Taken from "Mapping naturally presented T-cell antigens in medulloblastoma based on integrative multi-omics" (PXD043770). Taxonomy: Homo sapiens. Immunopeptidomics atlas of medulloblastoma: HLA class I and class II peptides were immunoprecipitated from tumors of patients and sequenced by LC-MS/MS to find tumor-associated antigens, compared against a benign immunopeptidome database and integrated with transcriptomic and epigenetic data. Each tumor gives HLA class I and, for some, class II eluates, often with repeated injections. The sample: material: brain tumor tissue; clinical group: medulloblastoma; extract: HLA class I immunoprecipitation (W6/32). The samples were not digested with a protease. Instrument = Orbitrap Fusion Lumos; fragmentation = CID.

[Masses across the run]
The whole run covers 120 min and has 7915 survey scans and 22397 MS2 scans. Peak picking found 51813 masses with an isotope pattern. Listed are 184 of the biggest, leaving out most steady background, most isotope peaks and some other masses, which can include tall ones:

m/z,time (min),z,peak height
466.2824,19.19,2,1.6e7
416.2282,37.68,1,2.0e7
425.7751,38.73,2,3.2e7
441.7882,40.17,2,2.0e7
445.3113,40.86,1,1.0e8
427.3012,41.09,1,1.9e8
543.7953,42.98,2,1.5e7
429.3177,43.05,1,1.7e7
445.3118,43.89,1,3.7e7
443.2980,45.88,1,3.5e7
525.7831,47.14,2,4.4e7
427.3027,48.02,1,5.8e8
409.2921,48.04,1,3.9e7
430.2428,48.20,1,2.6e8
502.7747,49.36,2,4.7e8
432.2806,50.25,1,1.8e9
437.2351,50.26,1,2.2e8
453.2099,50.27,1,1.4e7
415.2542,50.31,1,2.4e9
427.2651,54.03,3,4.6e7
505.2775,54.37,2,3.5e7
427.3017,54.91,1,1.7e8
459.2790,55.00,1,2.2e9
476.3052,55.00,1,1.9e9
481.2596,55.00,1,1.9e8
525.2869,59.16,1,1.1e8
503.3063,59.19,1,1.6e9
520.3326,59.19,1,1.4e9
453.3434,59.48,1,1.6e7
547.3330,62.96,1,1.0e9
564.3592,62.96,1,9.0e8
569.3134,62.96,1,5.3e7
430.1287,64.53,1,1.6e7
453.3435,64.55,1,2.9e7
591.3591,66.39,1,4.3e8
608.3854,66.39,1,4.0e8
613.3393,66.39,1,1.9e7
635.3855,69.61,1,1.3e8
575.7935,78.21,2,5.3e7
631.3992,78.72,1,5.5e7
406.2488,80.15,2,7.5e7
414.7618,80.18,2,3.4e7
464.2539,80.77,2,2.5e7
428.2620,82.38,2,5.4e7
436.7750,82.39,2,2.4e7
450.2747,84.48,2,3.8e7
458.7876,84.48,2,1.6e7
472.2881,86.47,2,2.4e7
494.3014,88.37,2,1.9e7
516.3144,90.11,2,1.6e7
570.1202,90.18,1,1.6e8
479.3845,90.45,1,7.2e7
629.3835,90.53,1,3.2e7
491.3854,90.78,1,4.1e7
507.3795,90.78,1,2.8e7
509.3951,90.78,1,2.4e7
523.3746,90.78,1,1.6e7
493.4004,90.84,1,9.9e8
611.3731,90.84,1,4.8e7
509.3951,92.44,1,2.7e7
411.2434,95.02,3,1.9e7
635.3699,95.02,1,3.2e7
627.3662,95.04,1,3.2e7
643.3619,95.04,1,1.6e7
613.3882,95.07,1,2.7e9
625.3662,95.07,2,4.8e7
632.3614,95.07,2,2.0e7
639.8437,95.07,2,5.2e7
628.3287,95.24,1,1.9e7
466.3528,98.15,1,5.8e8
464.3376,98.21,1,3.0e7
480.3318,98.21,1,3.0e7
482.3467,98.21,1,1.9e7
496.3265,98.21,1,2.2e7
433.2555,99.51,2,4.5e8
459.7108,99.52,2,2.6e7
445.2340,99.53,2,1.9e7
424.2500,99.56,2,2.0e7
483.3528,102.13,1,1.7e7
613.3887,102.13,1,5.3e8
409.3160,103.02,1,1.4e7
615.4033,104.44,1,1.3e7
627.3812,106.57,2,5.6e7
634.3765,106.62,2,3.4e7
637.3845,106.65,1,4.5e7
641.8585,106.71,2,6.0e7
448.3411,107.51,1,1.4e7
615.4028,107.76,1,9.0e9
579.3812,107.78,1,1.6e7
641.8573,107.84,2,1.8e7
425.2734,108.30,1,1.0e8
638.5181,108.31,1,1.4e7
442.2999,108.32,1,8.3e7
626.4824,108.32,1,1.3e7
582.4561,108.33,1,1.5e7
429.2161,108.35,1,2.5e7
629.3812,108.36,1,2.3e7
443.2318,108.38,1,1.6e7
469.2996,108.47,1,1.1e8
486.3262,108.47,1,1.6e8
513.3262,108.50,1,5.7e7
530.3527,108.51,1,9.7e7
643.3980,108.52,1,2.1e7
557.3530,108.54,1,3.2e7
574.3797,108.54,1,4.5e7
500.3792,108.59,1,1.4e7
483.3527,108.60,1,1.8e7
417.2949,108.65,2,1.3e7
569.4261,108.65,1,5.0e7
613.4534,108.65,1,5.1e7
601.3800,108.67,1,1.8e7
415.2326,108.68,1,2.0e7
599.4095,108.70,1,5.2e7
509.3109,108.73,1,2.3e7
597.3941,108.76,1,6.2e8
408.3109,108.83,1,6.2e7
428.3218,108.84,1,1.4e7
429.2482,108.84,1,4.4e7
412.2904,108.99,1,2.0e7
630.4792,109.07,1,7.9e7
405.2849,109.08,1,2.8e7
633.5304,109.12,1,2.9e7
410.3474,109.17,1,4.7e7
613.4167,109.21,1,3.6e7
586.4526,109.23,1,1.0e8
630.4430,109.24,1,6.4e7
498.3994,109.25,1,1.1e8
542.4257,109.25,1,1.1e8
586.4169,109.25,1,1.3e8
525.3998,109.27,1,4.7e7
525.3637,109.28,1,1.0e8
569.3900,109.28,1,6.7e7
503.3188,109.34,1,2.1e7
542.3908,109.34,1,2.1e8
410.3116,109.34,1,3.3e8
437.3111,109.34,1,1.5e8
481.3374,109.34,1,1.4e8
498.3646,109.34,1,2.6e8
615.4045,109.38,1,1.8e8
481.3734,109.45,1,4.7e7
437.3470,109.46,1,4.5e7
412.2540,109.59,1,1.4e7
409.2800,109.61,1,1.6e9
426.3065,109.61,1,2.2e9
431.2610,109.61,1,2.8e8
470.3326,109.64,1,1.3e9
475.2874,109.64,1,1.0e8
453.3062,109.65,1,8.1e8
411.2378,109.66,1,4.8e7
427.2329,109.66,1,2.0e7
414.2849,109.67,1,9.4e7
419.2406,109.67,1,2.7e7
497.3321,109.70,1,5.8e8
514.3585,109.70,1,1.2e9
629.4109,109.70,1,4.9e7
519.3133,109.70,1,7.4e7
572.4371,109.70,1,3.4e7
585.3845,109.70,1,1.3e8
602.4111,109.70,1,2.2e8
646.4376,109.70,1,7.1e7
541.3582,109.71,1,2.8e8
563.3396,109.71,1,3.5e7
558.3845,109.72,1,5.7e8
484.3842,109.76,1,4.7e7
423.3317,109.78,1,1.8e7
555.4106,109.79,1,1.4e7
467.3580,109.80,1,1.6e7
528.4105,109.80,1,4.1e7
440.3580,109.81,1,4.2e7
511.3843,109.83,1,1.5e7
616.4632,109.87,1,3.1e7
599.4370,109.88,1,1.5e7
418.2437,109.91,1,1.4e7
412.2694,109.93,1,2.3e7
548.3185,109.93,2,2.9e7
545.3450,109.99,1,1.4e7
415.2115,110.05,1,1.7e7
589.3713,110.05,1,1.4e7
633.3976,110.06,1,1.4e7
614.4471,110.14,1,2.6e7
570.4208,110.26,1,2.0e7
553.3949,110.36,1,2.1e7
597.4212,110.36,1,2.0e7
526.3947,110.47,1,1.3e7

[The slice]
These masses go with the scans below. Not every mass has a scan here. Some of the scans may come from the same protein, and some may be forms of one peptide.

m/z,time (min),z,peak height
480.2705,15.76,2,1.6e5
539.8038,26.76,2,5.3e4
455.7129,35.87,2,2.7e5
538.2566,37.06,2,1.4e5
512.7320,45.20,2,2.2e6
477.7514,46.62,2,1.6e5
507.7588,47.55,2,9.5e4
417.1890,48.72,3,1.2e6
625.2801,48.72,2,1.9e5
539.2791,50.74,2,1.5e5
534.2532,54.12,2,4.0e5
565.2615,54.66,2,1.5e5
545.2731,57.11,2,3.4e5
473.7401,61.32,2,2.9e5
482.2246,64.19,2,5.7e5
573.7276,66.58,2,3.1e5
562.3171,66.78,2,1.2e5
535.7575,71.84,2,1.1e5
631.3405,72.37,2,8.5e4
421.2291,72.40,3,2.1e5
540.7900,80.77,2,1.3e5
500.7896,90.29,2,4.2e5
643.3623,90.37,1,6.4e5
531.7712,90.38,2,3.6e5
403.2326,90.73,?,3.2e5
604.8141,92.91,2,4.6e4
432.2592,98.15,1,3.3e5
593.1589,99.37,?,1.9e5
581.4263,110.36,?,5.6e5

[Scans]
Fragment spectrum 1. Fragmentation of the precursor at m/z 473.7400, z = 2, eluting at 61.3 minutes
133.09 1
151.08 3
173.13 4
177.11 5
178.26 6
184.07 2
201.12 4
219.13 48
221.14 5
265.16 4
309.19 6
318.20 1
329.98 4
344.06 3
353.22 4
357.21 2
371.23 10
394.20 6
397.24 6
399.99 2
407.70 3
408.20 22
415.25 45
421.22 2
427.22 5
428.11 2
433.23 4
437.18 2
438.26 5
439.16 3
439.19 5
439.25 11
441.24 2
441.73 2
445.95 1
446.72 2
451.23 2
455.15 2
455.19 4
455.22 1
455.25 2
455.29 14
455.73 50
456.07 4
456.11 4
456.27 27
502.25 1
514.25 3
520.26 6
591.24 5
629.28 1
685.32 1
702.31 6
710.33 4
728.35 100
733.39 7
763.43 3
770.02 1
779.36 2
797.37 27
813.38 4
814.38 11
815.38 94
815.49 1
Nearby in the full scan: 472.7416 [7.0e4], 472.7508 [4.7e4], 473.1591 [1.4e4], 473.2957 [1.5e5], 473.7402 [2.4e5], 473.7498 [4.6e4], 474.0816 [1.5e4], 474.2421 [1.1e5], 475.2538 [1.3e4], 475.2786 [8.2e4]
What each peak is:
201.12 y(2)-18
219.13 y(2)
318.20 y(3)
427.22 b(4)
433.23 y(4)
502.25 y(5)-18
514.25 b(5)
520.26 y(5)
629.28 b(6)
710.33 b(7)-18
728.35 b(7)
797.37 b(8)-18
815.38 b(8)
Proposed sequence: SPLESDVSL
Probability correct: 99%
Protein: BBSome complex member BBS2 (BBS2, Q9BXC9)

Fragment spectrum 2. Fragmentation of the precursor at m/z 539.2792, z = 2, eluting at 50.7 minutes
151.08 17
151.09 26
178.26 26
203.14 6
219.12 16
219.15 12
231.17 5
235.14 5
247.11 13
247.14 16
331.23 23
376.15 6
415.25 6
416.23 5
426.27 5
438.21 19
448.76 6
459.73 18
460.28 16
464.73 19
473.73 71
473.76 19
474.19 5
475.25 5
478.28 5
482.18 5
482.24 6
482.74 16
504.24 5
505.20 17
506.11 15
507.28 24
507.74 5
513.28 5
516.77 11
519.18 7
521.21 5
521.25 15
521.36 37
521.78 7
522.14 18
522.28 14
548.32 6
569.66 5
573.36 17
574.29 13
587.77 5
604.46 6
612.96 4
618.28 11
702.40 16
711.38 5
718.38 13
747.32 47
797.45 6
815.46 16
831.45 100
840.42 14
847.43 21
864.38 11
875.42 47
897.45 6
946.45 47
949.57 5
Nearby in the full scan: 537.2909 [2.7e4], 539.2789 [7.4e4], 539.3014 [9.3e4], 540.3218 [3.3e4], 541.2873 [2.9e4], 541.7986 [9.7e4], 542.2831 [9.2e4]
What each peak is:
203.14 y(2)
219.12 a(2)
247.11 b(2)
331.23 y(3)
376.15 b(3)
416.23 y(7)^2+
438.21 b(7)^2+
460.28 y(4)
464.73 b(8)-18^2+
473.73 b(8)^2+
505.20 b(4)
507.28 prec-64^2+
573.36 y(5)
618.28 b(5)
702.40 y(6)
747.32 b(6)
831.45 y(7)
847.43 a(7)
875.42 b(7)
946.45 b(8)
Proposed sequence: M[Oxidation]VEELEKAL
Probability correct: 99%
Protein: Lysine--tRNA ligase (KARS1, Q15046)

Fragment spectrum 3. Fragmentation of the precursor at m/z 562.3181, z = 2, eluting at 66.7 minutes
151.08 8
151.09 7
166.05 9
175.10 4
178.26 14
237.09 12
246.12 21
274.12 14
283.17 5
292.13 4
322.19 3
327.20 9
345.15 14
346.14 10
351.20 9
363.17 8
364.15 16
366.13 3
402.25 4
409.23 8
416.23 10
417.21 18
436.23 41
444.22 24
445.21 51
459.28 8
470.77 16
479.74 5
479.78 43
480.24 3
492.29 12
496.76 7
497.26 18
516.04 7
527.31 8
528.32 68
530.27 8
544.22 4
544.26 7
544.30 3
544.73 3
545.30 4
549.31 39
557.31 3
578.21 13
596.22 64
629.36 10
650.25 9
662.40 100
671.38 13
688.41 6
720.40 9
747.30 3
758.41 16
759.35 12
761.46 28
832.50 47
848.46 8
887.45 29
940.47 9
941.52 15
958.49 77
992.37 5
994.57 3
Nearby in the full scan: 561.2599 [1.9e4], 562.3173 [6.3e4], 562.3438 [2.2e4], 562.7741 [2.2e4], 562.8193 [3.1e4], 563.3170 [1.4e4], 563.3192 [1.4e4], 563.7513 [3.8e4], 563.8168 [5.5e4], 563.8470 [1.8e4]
What each peak is:
274.12 b(2)-18
292.13 b(2)
322.19 y(2)
345.15 b(3)-18
346.14 b(3)-17
363.17 b(3)
436.23 y(3)
444.22 b(4)-18
445.21 b(4)-17
470.77 b(8)-18^2+
479.78 b(8)^2+
549.31 y(4)
557.31 b(5)-18
662.40 y(5)
671.38 b(6)-17
761.46 y(6)
832.50 y(7)
941.52 b(8)-17
Proposed sequence: QYAVLLNRF
Probability correct: 99%
Protein: tRNA (cytosine(34)-C(5))-methyltransferase, mitochondrial (NSUN3, Q9H649)

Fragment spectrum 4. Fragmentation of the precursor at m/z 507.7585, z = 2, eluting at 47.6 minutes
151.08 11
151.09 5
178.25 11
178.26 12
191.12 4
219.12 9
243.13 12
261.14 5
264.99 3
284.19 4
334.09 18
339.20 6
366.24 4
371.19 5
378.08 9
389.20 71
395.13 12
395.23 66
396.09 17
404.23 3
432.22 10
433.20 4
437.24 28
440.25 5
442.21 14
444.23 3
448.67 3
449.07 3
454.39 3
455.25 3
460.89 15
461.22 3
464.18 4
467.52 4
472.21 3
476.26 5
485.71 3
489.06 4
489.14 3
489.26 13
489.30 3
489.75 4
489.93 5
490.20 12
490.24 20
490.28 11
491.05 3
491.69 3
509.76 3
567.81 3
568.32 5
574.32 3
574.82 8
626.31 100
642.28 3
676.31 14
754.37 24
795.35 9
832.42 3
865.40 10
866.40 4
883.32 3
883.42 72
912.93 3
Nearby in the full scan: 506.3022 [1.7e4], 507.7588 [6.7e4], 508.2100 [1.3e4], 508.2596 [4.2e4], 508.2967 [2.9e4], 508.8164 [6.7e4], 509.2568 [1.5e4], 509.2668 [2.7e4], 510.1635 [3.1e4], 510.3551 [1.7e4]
What each peak is:
243.13 y(2)-18
261.14 y(2)
339.20 b(3)
371.19 y(3)-18
389.20 y(3)
440.25 b(4)
626.31 b(6)
676.31 y(6)
754.37 b(7)
865.40 b(8)-18
883.42 b(8)
Proposed sequence: LPQTGEQEL
Probability correct: 99%
Protein: Phosphatidylinositol 3,4,5-trisphosphate 5-phosphatase 2 (INPPL1, O15357)

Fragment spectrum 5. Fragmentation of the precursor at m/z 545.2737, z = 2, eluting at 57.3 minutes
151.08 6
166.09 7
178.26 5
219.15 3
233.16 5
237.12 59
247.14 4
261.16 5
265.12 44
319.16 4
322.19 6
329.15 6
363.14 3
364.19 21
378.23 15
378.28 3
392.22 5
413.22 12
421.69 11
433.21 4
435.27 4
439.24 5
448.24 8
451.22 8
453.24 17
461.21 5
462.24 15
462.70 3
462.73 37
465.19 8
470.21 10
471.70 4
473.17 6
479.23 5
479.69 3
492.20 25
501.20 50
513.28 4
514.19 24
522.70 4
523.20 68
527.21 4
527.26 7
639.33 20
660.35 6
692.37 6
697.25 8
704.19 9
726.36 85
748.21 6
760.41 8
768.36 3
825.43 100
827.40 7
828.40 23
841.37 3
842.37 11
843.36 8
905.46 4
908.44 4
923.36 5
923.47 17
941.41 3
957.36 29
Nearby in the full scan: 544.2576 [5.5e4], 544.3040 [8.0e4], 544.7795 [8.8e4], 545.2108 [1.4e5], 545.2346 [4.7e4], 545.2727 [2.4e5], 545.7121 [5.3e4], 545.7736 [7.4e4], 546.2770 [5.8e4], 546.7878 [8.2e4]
What each peak is:
166.09 y(1)
237.12 a(2)
265.12 b(2)
322.19 y(2)
364.19 b(3)
413.22 y(7)^2+
433.21 b(4)-18
435.27 y(3)
451.22 b(4)
462.73 b(8)^2+
513.28 prec-64^2+
639.33 y(5)
726.36 y(6)
768.36 b(7)
825.43 y(7)
Proposed sequence: TYVSGM[Oxidation]LRF
Probability correct: 99%
Protein: Cholinephosphotransferase 1 (CHPT1, Q8WUD6)

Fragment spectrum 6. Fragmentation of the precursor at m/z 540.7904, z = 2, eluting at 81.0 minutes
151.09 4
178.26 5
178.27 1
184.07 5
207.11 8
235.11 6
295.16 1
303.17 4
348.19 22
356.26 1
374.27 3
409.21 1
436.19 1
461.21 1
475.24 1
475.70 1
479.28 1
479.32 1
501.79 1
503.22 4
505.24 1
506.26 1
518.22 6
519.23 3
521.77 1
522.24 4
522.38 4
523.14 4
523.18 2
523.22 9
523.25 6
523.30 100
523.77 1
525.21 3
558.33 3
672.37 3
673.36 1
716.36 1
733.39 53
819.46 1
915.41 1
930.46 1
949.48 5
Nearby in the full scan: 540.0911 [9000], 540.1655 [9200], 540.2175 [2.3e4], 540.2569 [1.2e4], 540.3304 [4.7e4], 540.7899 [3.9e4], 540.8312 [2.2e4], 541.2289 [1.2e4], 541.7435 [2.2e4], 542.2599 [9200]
What each peak is:
207.11 a(2)
235.11 b(2)
295.16 y(2)
348.19 b(3)
409.21 y(3)
505.24 y(4)-18
523.25 y(4)
558.33 b(5)
672.37 b(6)
716.36 y(6)-17
733.39 y(6)
949.48 b(8)
Proposed sequence: AYIPLNNYL
Probability correct: 99%
Protein: NEDD8-activating enzyme E1 catalytic subunit (UBA3, Q8TBC4)

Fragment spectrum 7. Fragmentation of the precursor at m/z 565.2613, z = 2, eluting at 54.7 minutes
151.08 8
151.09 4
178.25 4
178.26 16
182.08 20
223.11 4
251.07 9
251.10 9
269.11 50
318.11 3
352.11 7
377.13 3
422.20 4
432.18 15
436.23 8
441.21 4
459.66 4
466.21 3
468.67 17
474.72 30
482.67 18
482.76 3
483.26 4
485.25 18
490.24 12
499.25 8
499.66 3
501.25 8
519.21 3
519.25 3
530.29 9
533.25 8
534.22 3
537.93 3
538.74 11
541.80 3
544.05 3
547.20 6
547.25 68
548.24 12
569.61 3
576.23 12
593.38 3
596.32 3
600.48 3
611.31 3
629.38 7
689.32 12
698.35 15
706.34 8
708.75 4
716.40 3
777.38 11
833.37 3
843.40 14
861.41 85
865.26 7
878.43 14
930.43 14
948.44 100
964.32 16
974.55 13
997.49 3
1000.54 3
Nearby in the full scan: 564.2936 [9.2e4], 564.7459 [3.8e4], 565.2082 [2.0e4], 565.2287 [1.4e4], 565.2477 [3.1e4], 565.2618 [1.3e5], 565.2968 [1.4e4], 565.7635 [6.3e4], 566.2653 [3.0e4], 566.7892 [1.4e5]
What each peak is:
182.08 y(1)
251.10 y(2)-18
269.11 y(2)
432.18 y(3)
441.21 b(5)
519.21 y(4)
576.23 y(5)
611.31 b(7)
689.32 y(6)
698.35 b(8)
833.37 y(8)
843.40 b(9)-18
861.41 b(9)
930.43 b(10)-18
948.44 b(10)
Proposed sequence: QPAGSLGSYSY
Probability correct: 98%
Protein: Prostaglandin-H2 D-isomerase (PTGDS, P41222)

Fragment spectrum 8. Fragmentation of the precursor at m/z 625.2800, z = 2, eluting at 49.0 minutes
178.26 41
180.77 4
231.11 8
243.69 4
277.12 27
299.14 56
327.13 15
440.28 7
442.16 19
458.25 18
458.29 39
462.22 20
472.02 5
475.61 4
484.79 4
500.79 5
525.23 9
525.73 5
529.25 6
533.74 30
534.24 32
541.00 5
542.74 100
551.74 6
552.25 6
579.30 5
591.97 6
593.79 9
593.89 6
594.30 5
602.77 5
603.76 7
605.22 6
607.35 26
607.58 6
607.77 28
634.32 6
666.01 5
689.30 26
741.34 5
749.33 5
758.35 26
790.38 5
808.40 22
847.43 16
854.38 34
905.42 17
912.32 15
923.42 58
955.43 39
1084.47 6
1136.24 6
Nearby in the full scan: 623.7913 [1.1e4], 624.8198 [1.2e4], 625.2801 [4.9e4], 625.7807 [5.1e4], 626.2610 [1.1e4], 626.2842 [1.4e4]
What each peak is:
277.12 y(2)-18
299.14 a(2)
327.13 b(2)
442.16 b(3)
462.22 y(7)^2+
525.23 y(4)-18
533.74 b(8)-18^2+
534.24 b(8)-18^2+ isotope
542.74 b(8)^2+
552.25 b(4)-18
689.30 b(5)-18
808.40 y(6)
854.38 b(6)
905.42 y(7)-18
923.42 y(7)
955.43 b(7)
1084.47 b(8)
Proposed sequence: YYDKHFTEF
Probability correct: 99%
Protein: V-type proton ATPase catalytic subunit A (ATP6V1A, P38606)

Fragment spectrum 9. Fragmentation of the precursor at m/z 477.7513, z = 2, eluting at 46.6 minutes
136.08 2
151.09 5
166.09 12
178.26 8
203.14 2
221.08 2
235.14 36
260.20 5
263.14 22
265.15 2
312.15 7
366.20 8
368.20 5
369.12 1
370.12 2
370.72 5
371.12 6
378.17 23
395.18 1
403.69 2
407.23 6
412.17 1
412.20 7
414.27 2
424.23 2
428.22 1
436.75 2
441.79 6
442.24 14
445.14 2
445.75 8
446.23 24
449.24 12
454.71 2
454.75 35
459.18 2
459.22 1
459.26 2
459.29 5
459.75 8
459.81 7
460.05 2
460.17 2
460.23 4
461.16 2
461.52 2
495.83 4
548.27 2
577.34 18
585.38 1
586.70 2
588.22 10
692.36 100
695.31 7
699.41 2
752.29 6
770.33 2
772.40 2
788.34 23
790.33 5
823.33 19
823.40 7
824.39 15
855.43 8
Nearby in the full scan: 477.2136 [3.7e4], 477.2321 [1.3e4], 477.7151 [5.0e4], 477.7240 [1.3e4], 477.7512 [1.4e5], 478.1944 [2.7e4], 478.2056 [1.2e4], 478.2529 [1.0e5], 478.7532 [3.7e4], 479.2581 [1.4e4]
What each peak is:
136.08 imm Y
235.14 a(2)
260.20 y(2)
263.14 b(2)
378.17 b(3)
403.69 b(7)-17^2+
407.23 y(3)
412.20 b(7)^2+
414.27 y(4)-64
428.22 y(7)^2+
445.75 prec-64^2+
548.27 b(5)
577.34 y(5)
692.36 y(6)
695.31 b(6)
823.40 b(7)
855.43 y(7)
Proposed sequence: VYDVAM[Oxidation]KL
Probability correct: 99%
Protein: Deubiquitinating protein VCPIP1 (VCPIP1, Q96JH7)

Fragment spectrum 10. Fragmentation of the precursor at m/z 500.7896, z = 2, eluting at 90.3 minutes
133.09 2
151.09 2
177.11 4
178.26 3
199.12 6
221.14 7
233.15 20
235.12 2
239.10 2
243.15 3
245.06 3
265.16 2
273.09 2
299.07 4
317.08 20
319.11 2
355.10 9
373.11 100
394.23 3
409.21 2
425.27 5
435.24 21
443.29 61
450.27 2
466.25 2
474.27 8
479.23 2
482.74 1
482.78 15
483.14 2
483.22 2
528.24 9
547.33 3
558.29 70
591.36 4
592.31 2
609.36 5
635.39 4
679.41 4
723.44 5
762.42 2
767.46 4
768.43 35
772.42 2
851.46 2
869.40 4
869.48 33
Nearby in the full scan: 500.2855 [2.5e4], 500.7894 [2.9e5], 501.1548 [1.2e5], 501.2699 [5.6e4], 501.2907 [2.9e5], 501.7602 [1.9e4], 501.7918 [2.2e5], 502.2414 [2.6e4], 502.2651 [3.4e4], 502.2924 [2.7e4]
What each peak is:
233.15 y(2)
425.27 y(4)-18
443.29 y(4)
558.29 b(5)
768.43 b(7)
772.42 y(7)-18
851.46 b(8)-18
869.48 b(8)
Proposed sequence: LPEAFPITL
Probability correct: 90%
Protein: Deubiquitinating protein VCPIP1 (VCPIP1, Q96JH7)

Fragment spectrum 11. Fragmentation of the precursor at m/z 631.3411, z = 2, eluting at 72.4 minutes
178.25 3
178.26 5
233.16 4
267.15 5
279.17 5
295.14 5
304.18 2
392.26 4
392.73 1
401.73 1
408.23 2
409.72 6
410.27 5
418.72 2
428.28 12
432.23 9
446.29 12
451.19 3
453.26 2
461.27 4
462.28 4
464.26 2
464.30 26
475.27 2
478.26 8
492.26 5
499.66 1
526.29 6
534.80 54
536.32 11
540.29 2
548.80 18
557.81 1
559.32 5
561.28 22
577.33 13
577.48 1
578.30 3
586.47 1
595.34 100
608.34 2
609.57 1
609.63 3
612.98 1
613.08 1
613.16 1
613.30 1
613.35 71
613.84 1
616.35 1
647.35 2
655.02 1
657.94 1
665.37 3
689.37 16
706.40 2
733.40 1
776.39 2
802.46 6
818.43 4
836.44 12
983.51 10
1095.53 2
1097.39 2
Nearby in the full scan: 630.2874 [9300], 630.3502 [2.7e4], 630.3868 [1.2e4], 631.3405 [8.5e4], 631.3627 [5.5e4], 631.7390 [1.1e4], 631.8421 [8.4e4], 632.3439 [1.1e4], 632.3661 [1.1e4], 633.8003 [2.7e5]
What each peak is:
279.17 y(2)
304.18 b(2)
408.23 y(3)-18
409.72 b(6)-18^2+
418.72 b(6)^2+
432.23 b(3)
492.26 b(7)^2+
536.32 internal-KFFI
540.29 b(8)-17^2+
548.80 b(8)^2+
561.28 b(4)
689.37 b(5)
818.43 b(6)-18
836.44 b(6)
983.51 b(7)
Proposed sequence: RFQEKFFIF
Probability correct: 99%
Protein: E3 SUMO-protein ligase PIAS2 (PIAS2, O75928)

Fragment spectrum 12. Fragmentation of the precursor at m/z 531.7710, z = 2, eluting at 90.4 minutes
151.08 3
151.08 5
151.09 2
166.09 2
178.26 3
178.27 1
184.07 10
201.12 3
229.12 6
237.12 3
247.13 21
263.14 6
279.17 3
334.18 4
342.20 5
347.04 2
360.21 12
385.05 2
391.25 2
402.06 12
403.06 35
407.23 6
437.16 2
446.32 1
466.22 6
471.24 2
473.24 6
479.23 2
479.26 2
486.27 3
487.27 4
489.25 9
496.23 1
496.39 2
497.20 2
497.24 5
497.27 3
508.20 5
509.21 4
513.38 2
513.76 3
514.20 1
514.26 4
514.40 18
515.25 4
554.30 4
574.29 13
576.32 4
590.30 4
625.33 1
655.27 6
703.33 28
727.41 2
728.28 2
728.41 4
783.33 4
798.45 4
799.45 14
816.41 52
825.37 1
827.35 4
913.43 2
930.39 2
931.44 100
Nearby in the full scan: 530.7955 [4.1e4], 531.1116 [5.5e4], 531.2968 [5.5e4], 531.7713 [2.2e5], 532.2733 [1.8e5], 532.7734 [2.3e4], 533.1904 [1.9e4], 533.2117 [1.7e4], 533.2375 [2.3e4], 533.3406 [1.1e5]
What each peak is:
229.12 y(2)-18
247.13 y(2)
342.20 y(3)-18
360.21 y(3)
471.24 y(4)-18
473.24 b(4)
489.25 y(4)
574.29 b(5)
590.30 y(5)
703.33 b(6)
816.41 b(7)
913.43 b(8)-18
931.44 b(8)
Proposed sequence: LPDFTELDL
Probability correct: 98%
Protein: MHC class II regulatory factor RFX1 (RFX1, P22670)
Further peaks fit a co-eluting peptide: SYADAFQFL, charge 2, m/z 531.25; its peaks: y(2) 279.17, y(3) 407.23, b(4) 437.16, b(5) 508.20, y(4) 554.30, y(5) 625.33, b(6) 655.27, b(7) 783.33, b(8) 930.39

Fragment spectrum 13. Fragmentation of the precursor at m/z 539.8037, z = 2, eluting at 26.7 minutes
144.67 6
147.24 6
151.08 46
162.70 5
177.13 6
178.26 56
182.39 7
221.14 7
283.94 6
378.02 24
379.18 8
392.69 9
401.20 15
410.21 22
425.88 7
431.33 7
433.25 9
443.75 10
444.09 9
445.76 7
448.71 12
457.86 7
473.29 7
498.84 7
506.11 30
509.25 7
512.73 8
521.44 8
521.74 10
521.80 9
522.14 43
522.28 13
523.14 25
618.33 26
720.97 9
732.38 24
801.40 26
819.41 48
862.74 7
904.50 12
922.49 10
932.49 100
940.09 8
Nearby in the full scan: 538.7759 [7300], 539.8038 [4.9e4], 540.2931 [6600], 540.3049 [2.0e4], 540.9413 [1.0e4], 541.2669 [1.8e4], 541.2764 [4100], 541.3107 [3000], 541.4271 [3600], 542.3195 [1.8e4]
What each peak is:
401.20 b(7)-18^2+
410.21 b(7)^2+
433.25 b(3)
618.33 b(5)
732.38 b(6)
801.40 b(7)-18
819.41 b(7)
904.50 a(8)
922.49 y(8)
932.49 b(8)
Proposed sequence: RLYGQNSIK
Probability correct: 99%
Protein: Tubulin polyglutamylase TTLL7 (TTLL7, Q6ZT98)

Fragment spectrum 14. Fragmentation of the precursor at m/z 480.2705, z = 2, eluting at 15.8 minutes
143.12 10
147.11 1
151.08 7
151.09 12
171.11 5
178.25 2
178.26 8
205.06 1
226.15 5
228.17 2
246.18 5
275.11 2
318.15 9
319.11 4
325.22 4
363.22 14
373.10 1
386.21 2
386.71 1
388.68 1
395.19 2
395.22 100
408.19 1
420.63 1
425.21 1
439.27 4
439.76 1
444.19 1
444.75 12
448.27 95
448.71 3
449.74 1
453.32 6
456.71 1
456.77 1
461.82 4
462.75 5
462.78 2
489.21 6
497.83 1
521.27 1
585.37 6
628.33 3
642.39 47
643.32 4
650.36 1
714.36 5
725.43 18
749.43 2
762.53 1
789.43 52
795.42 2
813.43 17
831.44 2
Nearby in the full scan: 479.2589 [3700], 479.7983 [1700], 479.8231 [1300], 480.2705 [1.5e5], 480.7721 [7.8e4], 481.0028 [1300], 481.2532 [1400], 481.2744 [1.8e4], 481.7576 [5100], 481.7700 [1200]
What each peak is:
143.12 a(2)
147.11 y(1)
171.11 b(2)
205.06 internal-M[Oxidation]G
226.15 internal-PK
228.17 y(2)-18
246.18 y(2)
318.15 b(3)
319.11 internal-M[Oxidation]GN
325.22 internal-PKV
363.22 y(7)-64^2+
386.71 y(7)-17^2+
395.22 y(7)^2+
425.21 b(5)-64
439.27 internal-NPKV
444.75 y(8)^2+
448.27 prec-64^2+
453.32 y(4)-18
489.21 b(5)
585.37 y(5)
642.39 y(6)
650.36 b(7)-64
714.36 b(7)
725.43 y(7)-64
749.43 b(8)-64
789.43 y(7)
795.42 b(8)-18
813.43 b(8)
Proposed sequence: AVM[Oxidation]GNPKVK
Probability correct: 99%
Protein: Hemoglobin subunit beta (HBB, P68871) (or a close relative)

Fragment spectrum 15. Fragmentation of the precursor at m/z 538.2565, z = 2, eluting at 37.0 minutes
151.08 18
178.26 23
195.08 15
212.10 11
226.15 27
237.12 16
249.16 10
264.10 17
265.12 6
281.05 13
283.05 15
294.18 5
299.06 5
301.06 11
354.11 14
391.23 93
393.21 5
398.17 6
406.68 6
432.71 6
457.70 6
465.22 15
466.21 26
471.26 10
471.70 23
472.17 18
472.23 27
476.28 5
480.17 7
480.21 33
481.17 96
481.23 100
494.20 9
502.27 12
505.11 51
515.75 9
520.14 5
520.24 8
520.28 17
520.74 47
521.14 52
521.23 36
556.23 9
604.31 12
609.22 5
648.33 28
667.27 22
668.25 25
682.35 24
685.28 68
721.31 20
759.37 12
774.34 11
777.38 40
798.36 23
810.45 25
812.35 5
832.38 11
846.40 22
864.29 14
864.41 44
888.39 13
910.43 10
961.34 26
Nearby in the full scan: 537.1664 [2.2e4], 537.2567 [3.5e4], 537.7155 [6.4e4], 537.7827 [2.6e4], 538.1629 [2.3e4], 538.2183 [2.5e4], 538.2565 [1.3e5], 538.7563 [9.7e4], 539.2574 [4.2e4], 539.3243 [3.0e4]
What each peak is:
195.08 b(2)-17
212.10 b(2)
226.15 internal-PK
294.18 y(2)
391.23 y(3)
432.71 y(7)^2+
472.23 y(8)-18^2+
481.23 y(8)^2+
502.27 y(4)-18
556.23 b(5)
648.33 y(5)
667.27 b(6)-18
668.25 b(6)-17
685.28 b(6)
759.37 y(6)-18
777.38 y(6)
846.40 y(7)-18
864.41 y(7)
910.43 b(8)
Proposed sequence: NPSEQEPKF
Probability correct: 99%
Protein: SCY1-like protein 2 (SCYL2, Q6P3W7)

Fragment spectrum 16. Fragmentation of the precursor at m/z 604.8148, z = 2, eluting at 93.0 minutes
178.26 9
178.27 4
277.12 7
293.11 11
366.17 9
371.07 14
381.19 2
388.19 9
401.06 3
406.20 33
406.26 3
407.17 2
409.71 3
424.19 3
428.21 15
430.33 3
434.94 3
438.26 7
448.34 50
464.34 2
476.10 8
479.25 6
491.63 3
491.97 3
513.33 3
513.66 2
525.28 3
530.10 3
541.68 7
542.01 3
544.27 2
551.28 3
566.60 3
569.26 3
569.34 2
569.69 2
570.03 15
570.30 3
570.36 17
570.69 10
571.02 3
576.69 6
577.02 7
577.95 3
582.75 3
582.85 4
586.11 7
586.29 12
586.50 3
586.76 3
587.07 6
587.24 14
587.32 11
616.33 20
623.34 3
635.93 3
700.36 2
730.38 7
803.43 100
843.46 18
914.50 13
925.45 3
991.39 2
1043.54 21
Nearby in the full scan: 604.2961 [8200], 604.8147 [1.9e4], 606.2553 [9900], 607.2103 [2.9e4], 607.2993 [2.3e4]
What each peak is:
277.12 y(2)-18
293.11 b(2)
366.17 y(3)
388.19 b(3)-18
406.20 b(3)
479.25 y(4)
616.33 b(5)
730.38 b(7)
803.43 y(8)
843.46 b(8)
914.50 b(9)
1043.54 b(10)
Proposed sequence: EYLPIGGLAEF
Probability correct: 99%
Protein: Aspartate aminotransferase, mitochondrial (GOT2, P00505)

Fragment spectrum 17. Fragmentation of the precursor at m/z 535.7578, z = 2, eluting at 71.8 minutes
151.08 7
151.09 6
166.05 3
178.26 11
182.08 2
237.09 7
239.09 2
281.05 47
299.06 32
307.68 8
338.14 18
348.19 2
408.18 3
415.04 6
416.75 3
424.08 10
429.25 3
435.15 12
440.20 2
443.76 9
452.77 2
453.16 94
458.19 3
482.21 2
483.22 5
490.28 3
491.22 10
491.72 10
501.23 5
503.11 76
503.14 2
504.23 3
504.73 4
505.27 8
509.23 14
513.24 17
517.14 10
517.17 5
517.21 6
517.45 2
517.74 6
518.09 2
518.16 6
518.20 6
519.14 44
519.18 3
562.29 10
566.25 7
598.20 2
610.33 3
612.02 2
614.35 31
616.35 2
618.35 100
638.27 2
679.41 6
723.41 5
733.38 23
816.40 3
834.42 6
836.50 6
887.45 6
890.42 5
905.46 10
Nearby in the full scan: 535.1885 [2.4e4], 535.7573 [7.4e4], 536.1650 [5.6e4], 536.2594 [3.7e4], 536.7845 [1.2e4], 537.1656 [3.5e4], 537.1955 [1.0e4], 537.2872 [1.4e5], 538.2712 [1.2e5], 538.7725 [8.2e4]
What each peak is:
166.05 y(1)
237.09 y(2)
338.14 y(3)
435.15 y(4)-18
453.16 y(4)
505.27 b(4)
566.25 y(5)
618.35 b(5)
733.38 b(6)
834.42 b(7)
887.45 b(8)-18
905.46 b(8)
Proposed sequence: IYDLLDTAM[Oxidation]
Probability correct: 99%
Protein: GPI-anchor transamidase component PIGT (PIGT, Q969N2)
Further peaks fit a co-eluting peptide: AYLLNLNHL, charge 2, m/z 535.80; its peaks: b(3) 348.19, y(5) 610.33, y(6) 723.41, y(7) 836.50

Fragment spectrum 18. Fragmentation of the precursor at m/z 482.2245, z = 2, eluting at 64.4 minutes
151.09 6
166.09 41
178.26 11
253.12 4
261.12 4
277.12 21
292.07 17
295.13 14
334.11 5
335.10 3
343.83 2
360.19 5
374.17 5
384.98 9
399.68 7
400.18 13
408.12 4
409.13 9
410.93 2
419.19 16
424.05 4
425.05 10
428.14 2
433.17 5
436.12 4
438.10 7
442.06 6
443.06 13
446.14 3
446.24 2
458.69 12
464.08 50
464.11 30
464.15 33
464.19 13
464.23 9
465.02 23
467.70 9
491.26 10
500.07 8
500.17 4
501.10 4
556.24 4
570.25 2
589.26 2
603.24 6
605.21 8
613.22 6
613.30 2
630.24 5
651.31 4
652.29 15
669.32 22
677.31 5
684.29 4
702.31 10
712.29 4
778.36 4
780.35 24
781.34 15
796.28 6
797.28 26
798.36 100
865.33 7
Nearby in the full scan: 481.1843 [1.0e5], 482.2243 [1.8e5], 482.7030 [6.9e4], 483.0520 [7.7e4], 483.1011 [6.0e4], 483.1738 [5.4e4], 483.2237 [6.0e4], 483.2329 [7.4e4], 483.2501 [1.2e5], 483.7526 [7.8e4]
What each peak is:
166.09 y(1)
277.12 y(2)-18
295.13 y(2)
556.24 b(6)
651.31 b(7)-18
652.29 b(7)-17
669.32 b(7)
677.31 y(6)
778.36 y(7)
780.35 b(8)-18
781.34 b(8)-17
798.36 b(8)
Proposed sequence: NATGPDLEF
Probability correct: 99%
Protein: WD repeat-containing protein 47 (WDR47, O94967)

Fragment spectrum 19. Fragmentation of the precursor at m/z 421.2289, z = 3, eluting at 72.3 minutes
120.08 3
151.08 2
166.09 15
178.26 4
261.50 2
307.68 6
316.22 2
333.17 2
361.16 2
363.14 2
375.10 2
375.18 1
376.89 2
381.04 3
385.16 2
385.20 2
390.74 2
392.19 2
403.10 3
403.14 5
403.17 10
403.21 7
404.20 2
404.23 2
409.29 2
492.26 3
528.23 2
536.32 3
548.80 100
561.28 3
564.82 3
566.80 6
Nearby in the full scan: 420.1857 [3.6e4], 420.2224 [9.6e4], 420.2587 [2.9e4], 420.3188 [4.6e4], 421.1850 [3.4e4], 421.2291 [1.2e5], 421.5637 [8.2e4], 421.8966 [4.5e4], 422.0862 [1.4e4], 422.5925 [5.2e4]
Same neutral mass as scan 11, at another charge and at about the same time. Recurring here: scan 11's b(4), b(7)^2+ and b(8)^2+.
What each peak is:
120.08 imm F
166.09 y(1)
492.26 b(7)^2+
536.32 internal-KFFI
548.80 b(8)^2+
561.28 b(4)
Proposed sequence: RFQEKFFIF
Probability correct: 90%
Protein: E3 SUMO-protein ligase PIAS2 (PIAS2, O75928)

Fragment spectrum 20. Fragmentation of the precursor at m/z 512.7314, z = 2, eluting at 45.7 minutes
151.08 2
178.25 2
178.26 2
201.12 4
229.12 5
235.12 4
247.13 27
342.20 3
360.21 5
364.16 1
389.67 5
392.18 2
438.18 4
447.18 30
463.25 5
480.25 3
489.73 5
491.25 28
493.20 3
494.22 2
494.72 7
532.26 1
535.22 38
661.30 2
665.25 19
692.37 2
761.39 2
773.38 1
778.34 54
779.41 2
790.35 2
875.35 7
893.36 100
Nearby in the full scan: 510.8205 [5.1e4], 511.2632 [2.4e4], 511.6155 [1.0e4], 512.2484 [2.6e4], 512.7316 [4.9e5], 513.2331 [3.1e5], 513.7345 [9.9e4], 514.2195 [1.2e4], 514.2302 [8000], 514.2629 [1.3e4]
What each peak is:
229.12 y(2)-18
235.12 b(2)
247.13 y(2)
342.20 y(3)-18
360.21 y(3)
364.16 b(3)
389.67 b(7)^2+
438.18 b(8)-18^2+
447.18 b(8)^2+
493.20 b(4)
532.26 y(5)
661.30 y(6)
665.25 b(6)
778.34 b(7)
790.35 y(7)
875.35 b(8)-18
893.36 b(8)
Proposed sequence: HPEEGDLDL
Probability correct: 99%
Protein: Scaffold attachment factor B1 (SAFB, Q15424) (or a close relative)

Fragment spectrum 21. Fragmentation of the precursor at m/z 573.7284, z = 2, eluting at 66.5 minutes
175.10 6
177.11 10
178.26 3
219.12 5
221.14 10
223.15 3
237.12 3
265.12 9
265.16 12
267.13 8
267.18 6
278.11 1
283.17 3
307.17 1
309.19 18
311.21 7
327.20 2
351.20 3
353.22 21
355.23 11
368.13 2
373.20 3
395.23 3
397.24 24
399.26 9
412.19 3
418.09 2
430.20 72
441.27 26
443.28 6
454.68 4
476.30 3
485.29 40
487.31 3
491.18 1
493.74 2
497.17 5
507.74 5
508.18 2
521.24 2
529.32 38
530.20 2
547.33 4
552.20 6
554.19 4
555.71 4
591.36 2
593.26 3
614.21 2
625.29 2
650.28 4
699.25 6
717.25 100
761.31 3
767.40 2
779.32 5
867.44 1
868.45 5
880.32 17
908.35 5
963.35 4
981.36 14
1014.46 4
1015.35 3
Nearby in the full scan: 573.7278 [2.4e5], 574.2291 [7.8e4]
What each peak is:
237.12 internal-YT-28
265.12 internal-YT
267.13 y(2)
368.13 b(3)
412.19 y(3)-18
430.20 y(3)
497.17 b(4)
554.19 b(5)
593.26 y(4)
650.28 y(5)
699.25 b(6)-18
717.25 b(6)
761.31 y(6)-18
779.32 y(6)
880.32 b(7)
908.35 y(7)-18
963.35 b(8)-18
981.36 b(8)
Proposed sequence: GYM[Oxidation]EGYYTF
Probability correct: 99%
Protein: F-box only protein 3 (FBXO3, Q9UK99)

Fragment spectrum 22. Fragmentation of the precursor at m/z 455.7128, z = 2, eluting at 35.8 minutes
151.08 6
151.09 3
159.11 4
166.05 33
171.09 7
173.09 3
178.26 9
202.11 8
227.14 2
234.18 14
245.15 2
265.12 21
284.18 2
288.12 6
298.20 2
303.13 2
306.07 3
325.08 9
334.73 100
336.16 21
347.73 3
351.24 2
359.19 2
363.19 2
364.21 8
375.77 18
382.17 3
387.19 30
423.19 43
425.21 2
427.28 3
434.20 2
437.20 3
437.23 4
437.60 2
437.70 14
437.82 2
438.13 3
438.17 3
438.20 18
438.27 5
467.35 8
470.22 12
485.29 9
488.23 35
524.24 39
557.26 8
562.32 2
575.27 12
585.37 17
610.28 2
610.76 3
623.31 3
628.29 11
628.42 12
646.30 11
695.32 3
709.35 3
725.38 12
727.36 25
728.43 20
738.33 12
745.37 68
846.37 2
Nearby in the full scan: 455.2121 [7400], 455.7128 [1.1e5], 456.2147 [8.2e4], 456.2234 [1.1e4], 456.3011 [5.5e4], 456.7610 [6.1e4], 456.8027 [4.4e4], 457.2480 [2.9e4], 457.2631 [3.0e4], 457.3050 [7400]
What each peak is:
166.05 y(1)
173.09 b(2)
265.12 y(2)
288.12 b(3)
336.16 y(3)
359.19 a(4)
387.19 b(4)
423.19 y(4)
470.22 b(5)-18
488.23 b(5)
524.24 y(5)
557.26 b(6)-18
575.27 b(6)
623.31 y(6)
628.29 b(7)-18
646.30 b(7)
727.36 b(8)-18
738.33 y(7)
745.37 b(8)
Proposed sequence: TADVTSAVM[Oxidation]
Probability correct: 99%
Protein: SCY1-like protein 2 (SCYL2, Q6P3W7)

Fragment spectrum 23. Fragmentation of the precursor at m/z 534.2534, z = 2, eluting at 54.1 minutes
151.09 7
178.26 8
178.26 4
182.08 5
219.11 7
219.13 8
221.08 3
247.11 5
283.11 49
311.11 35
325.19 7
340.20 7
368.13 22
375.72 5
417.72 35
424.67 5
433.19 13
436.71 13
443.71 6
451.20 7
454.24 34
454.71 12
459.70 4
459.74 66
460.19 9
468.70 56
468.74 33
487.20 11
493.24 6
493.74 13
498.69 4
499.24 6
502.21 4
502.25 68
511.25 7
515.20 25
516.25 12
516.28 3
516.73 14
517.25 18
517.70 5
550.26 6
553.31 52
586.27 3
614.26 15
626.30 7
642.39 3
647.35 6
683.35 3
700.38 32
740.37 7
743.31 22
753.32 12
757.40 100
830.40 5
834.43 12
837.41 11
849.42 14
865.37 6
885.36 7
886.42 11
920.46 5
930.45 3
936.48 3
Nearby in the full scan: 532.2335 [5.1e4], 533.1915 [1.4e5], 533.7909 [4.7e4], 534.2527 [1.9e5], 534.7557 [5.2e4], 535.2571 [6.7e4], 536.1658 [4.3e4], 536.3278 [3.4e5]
What each peak is:
219.11 y(4)-17^2+
247.11 b(2)-64
283.11 a(2)
311.11 b(2)
340.20 y(3)
368.13 b(3)
424.67 b(7)-17^2+
433.19 b(7)^2+
451.20 b(4)-64
454.24 y(4)
459.70 b(8)-18^2+
460.19 b(8)-17^2+
468.70 b(8)^2+
487.20 a(4)
502.25 prec-64^2+
515.20 b(4)
550.26 b(5)-64
553.31 y(5)
586.27 a(5)
614.26 b(5)
683.35 y(6)-17
700.38 y(6)
740.37 y(7)-17
757.40 y(7)
865.37 b(7)
920.46 y(8)
Proposed sequence: M[Oxidation]YGFVNHAL
Probability correct: 99%
Protein: Guanylate cyclase soluble subunit beta-1 (GUCY1B1, Q02153)

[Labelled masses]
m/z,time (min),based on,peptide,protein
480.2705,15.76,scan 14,AVM[Oxidation]GNPKVK,HBB (or a close relative)
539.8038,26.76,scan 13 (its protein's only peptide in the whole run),RLYGQNSIK,TTLL7 (rests on one peptide)
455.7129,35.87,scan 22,TADVTSAVM[Oxidation],SCYL2
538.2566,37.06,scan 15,NPSEQEPKF,SCYL2
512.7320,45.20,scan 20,HPEEGDLDL,SAFB (or a close relative)
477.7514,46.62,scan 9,VYDVAM[Oxidation]KL,VCPIP1
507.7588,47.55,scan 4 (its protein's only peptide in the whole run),LPQTGEQEL,INPPL1 (rests on one peptide)
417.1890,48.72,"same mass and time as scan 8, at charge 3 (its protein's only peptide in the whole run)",YYDKHFTEF,ATP6V1A (rests on one peptide)
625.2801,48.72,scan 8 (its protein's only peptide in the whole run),YYDKHFTEF,ATP6V1A (rests on one peptide)
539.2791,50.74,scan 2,M[Oxidation]VEELEKAL,KARS1
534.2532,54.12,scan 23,M[Oxidation]YGFVNHAL,GUCY1B1
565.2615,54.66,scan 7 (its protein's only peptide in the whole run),QPAGSLGSYSY,PTGDS (rests on one peptide)
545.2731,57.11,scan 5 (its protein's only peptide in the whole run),TYVSGM[Oxidation]LRF,CHPT1 (rests on one peptide)
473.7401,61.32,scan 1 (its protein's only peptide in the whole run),SPLESDVSL,BBS2 (rests on one peptide)
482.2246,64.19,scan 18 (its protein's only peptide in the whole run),NATGPDLEF,WDR47 (rests on one peptide)
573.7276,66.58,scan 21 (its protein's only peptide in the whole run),GYM[Oxidation]EGYYTF,FBXO3 (rests on one peptide)
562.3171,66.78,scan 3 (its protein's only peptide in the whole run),QYAVLLNRF,NSUN3 (rests on one peptide)
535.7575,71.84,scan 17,IYDLLDTAM[Oxidation],PIGT
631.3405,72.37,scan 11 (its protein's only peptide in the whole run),RFQEKFFIF,PIAS2 (rests on one peptide)
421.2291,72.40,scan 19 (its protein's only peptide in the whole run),RFQEKFFIF,PIAS2 (rests on one peptide)
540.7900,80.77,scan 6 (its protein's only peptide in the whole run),AYIPLNNYL,UBA3 (rests on one peptide)
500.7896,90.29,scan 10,LPEAFPITL,VCPIP1
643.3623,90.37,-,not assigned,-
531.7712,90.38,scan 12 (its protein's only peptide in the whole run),LPDFTELDL,RFX1 (rests on one peptide)
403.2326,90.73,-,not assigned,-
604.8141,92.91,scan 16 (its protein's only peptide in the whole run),EYLPIGGLAEF,GOT2 (rests on one peptide)
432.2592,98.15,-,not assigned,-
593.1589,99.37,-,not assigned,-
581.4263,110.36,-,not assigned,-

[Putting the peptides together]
- Scans 9 and 10: 2 peptides of Deubiquitinating protein VCPIP1 (VCPIP1, Q96JH7). These scans cover residues 588-596 and 622-629 of its 1222 residues.
- Scans 15 and 22: 2 peptides of SCY1-like protein 2 (SCYL2, Q6P3W7). These scans cover residues 16-24 and 205-213 of its 929 residues.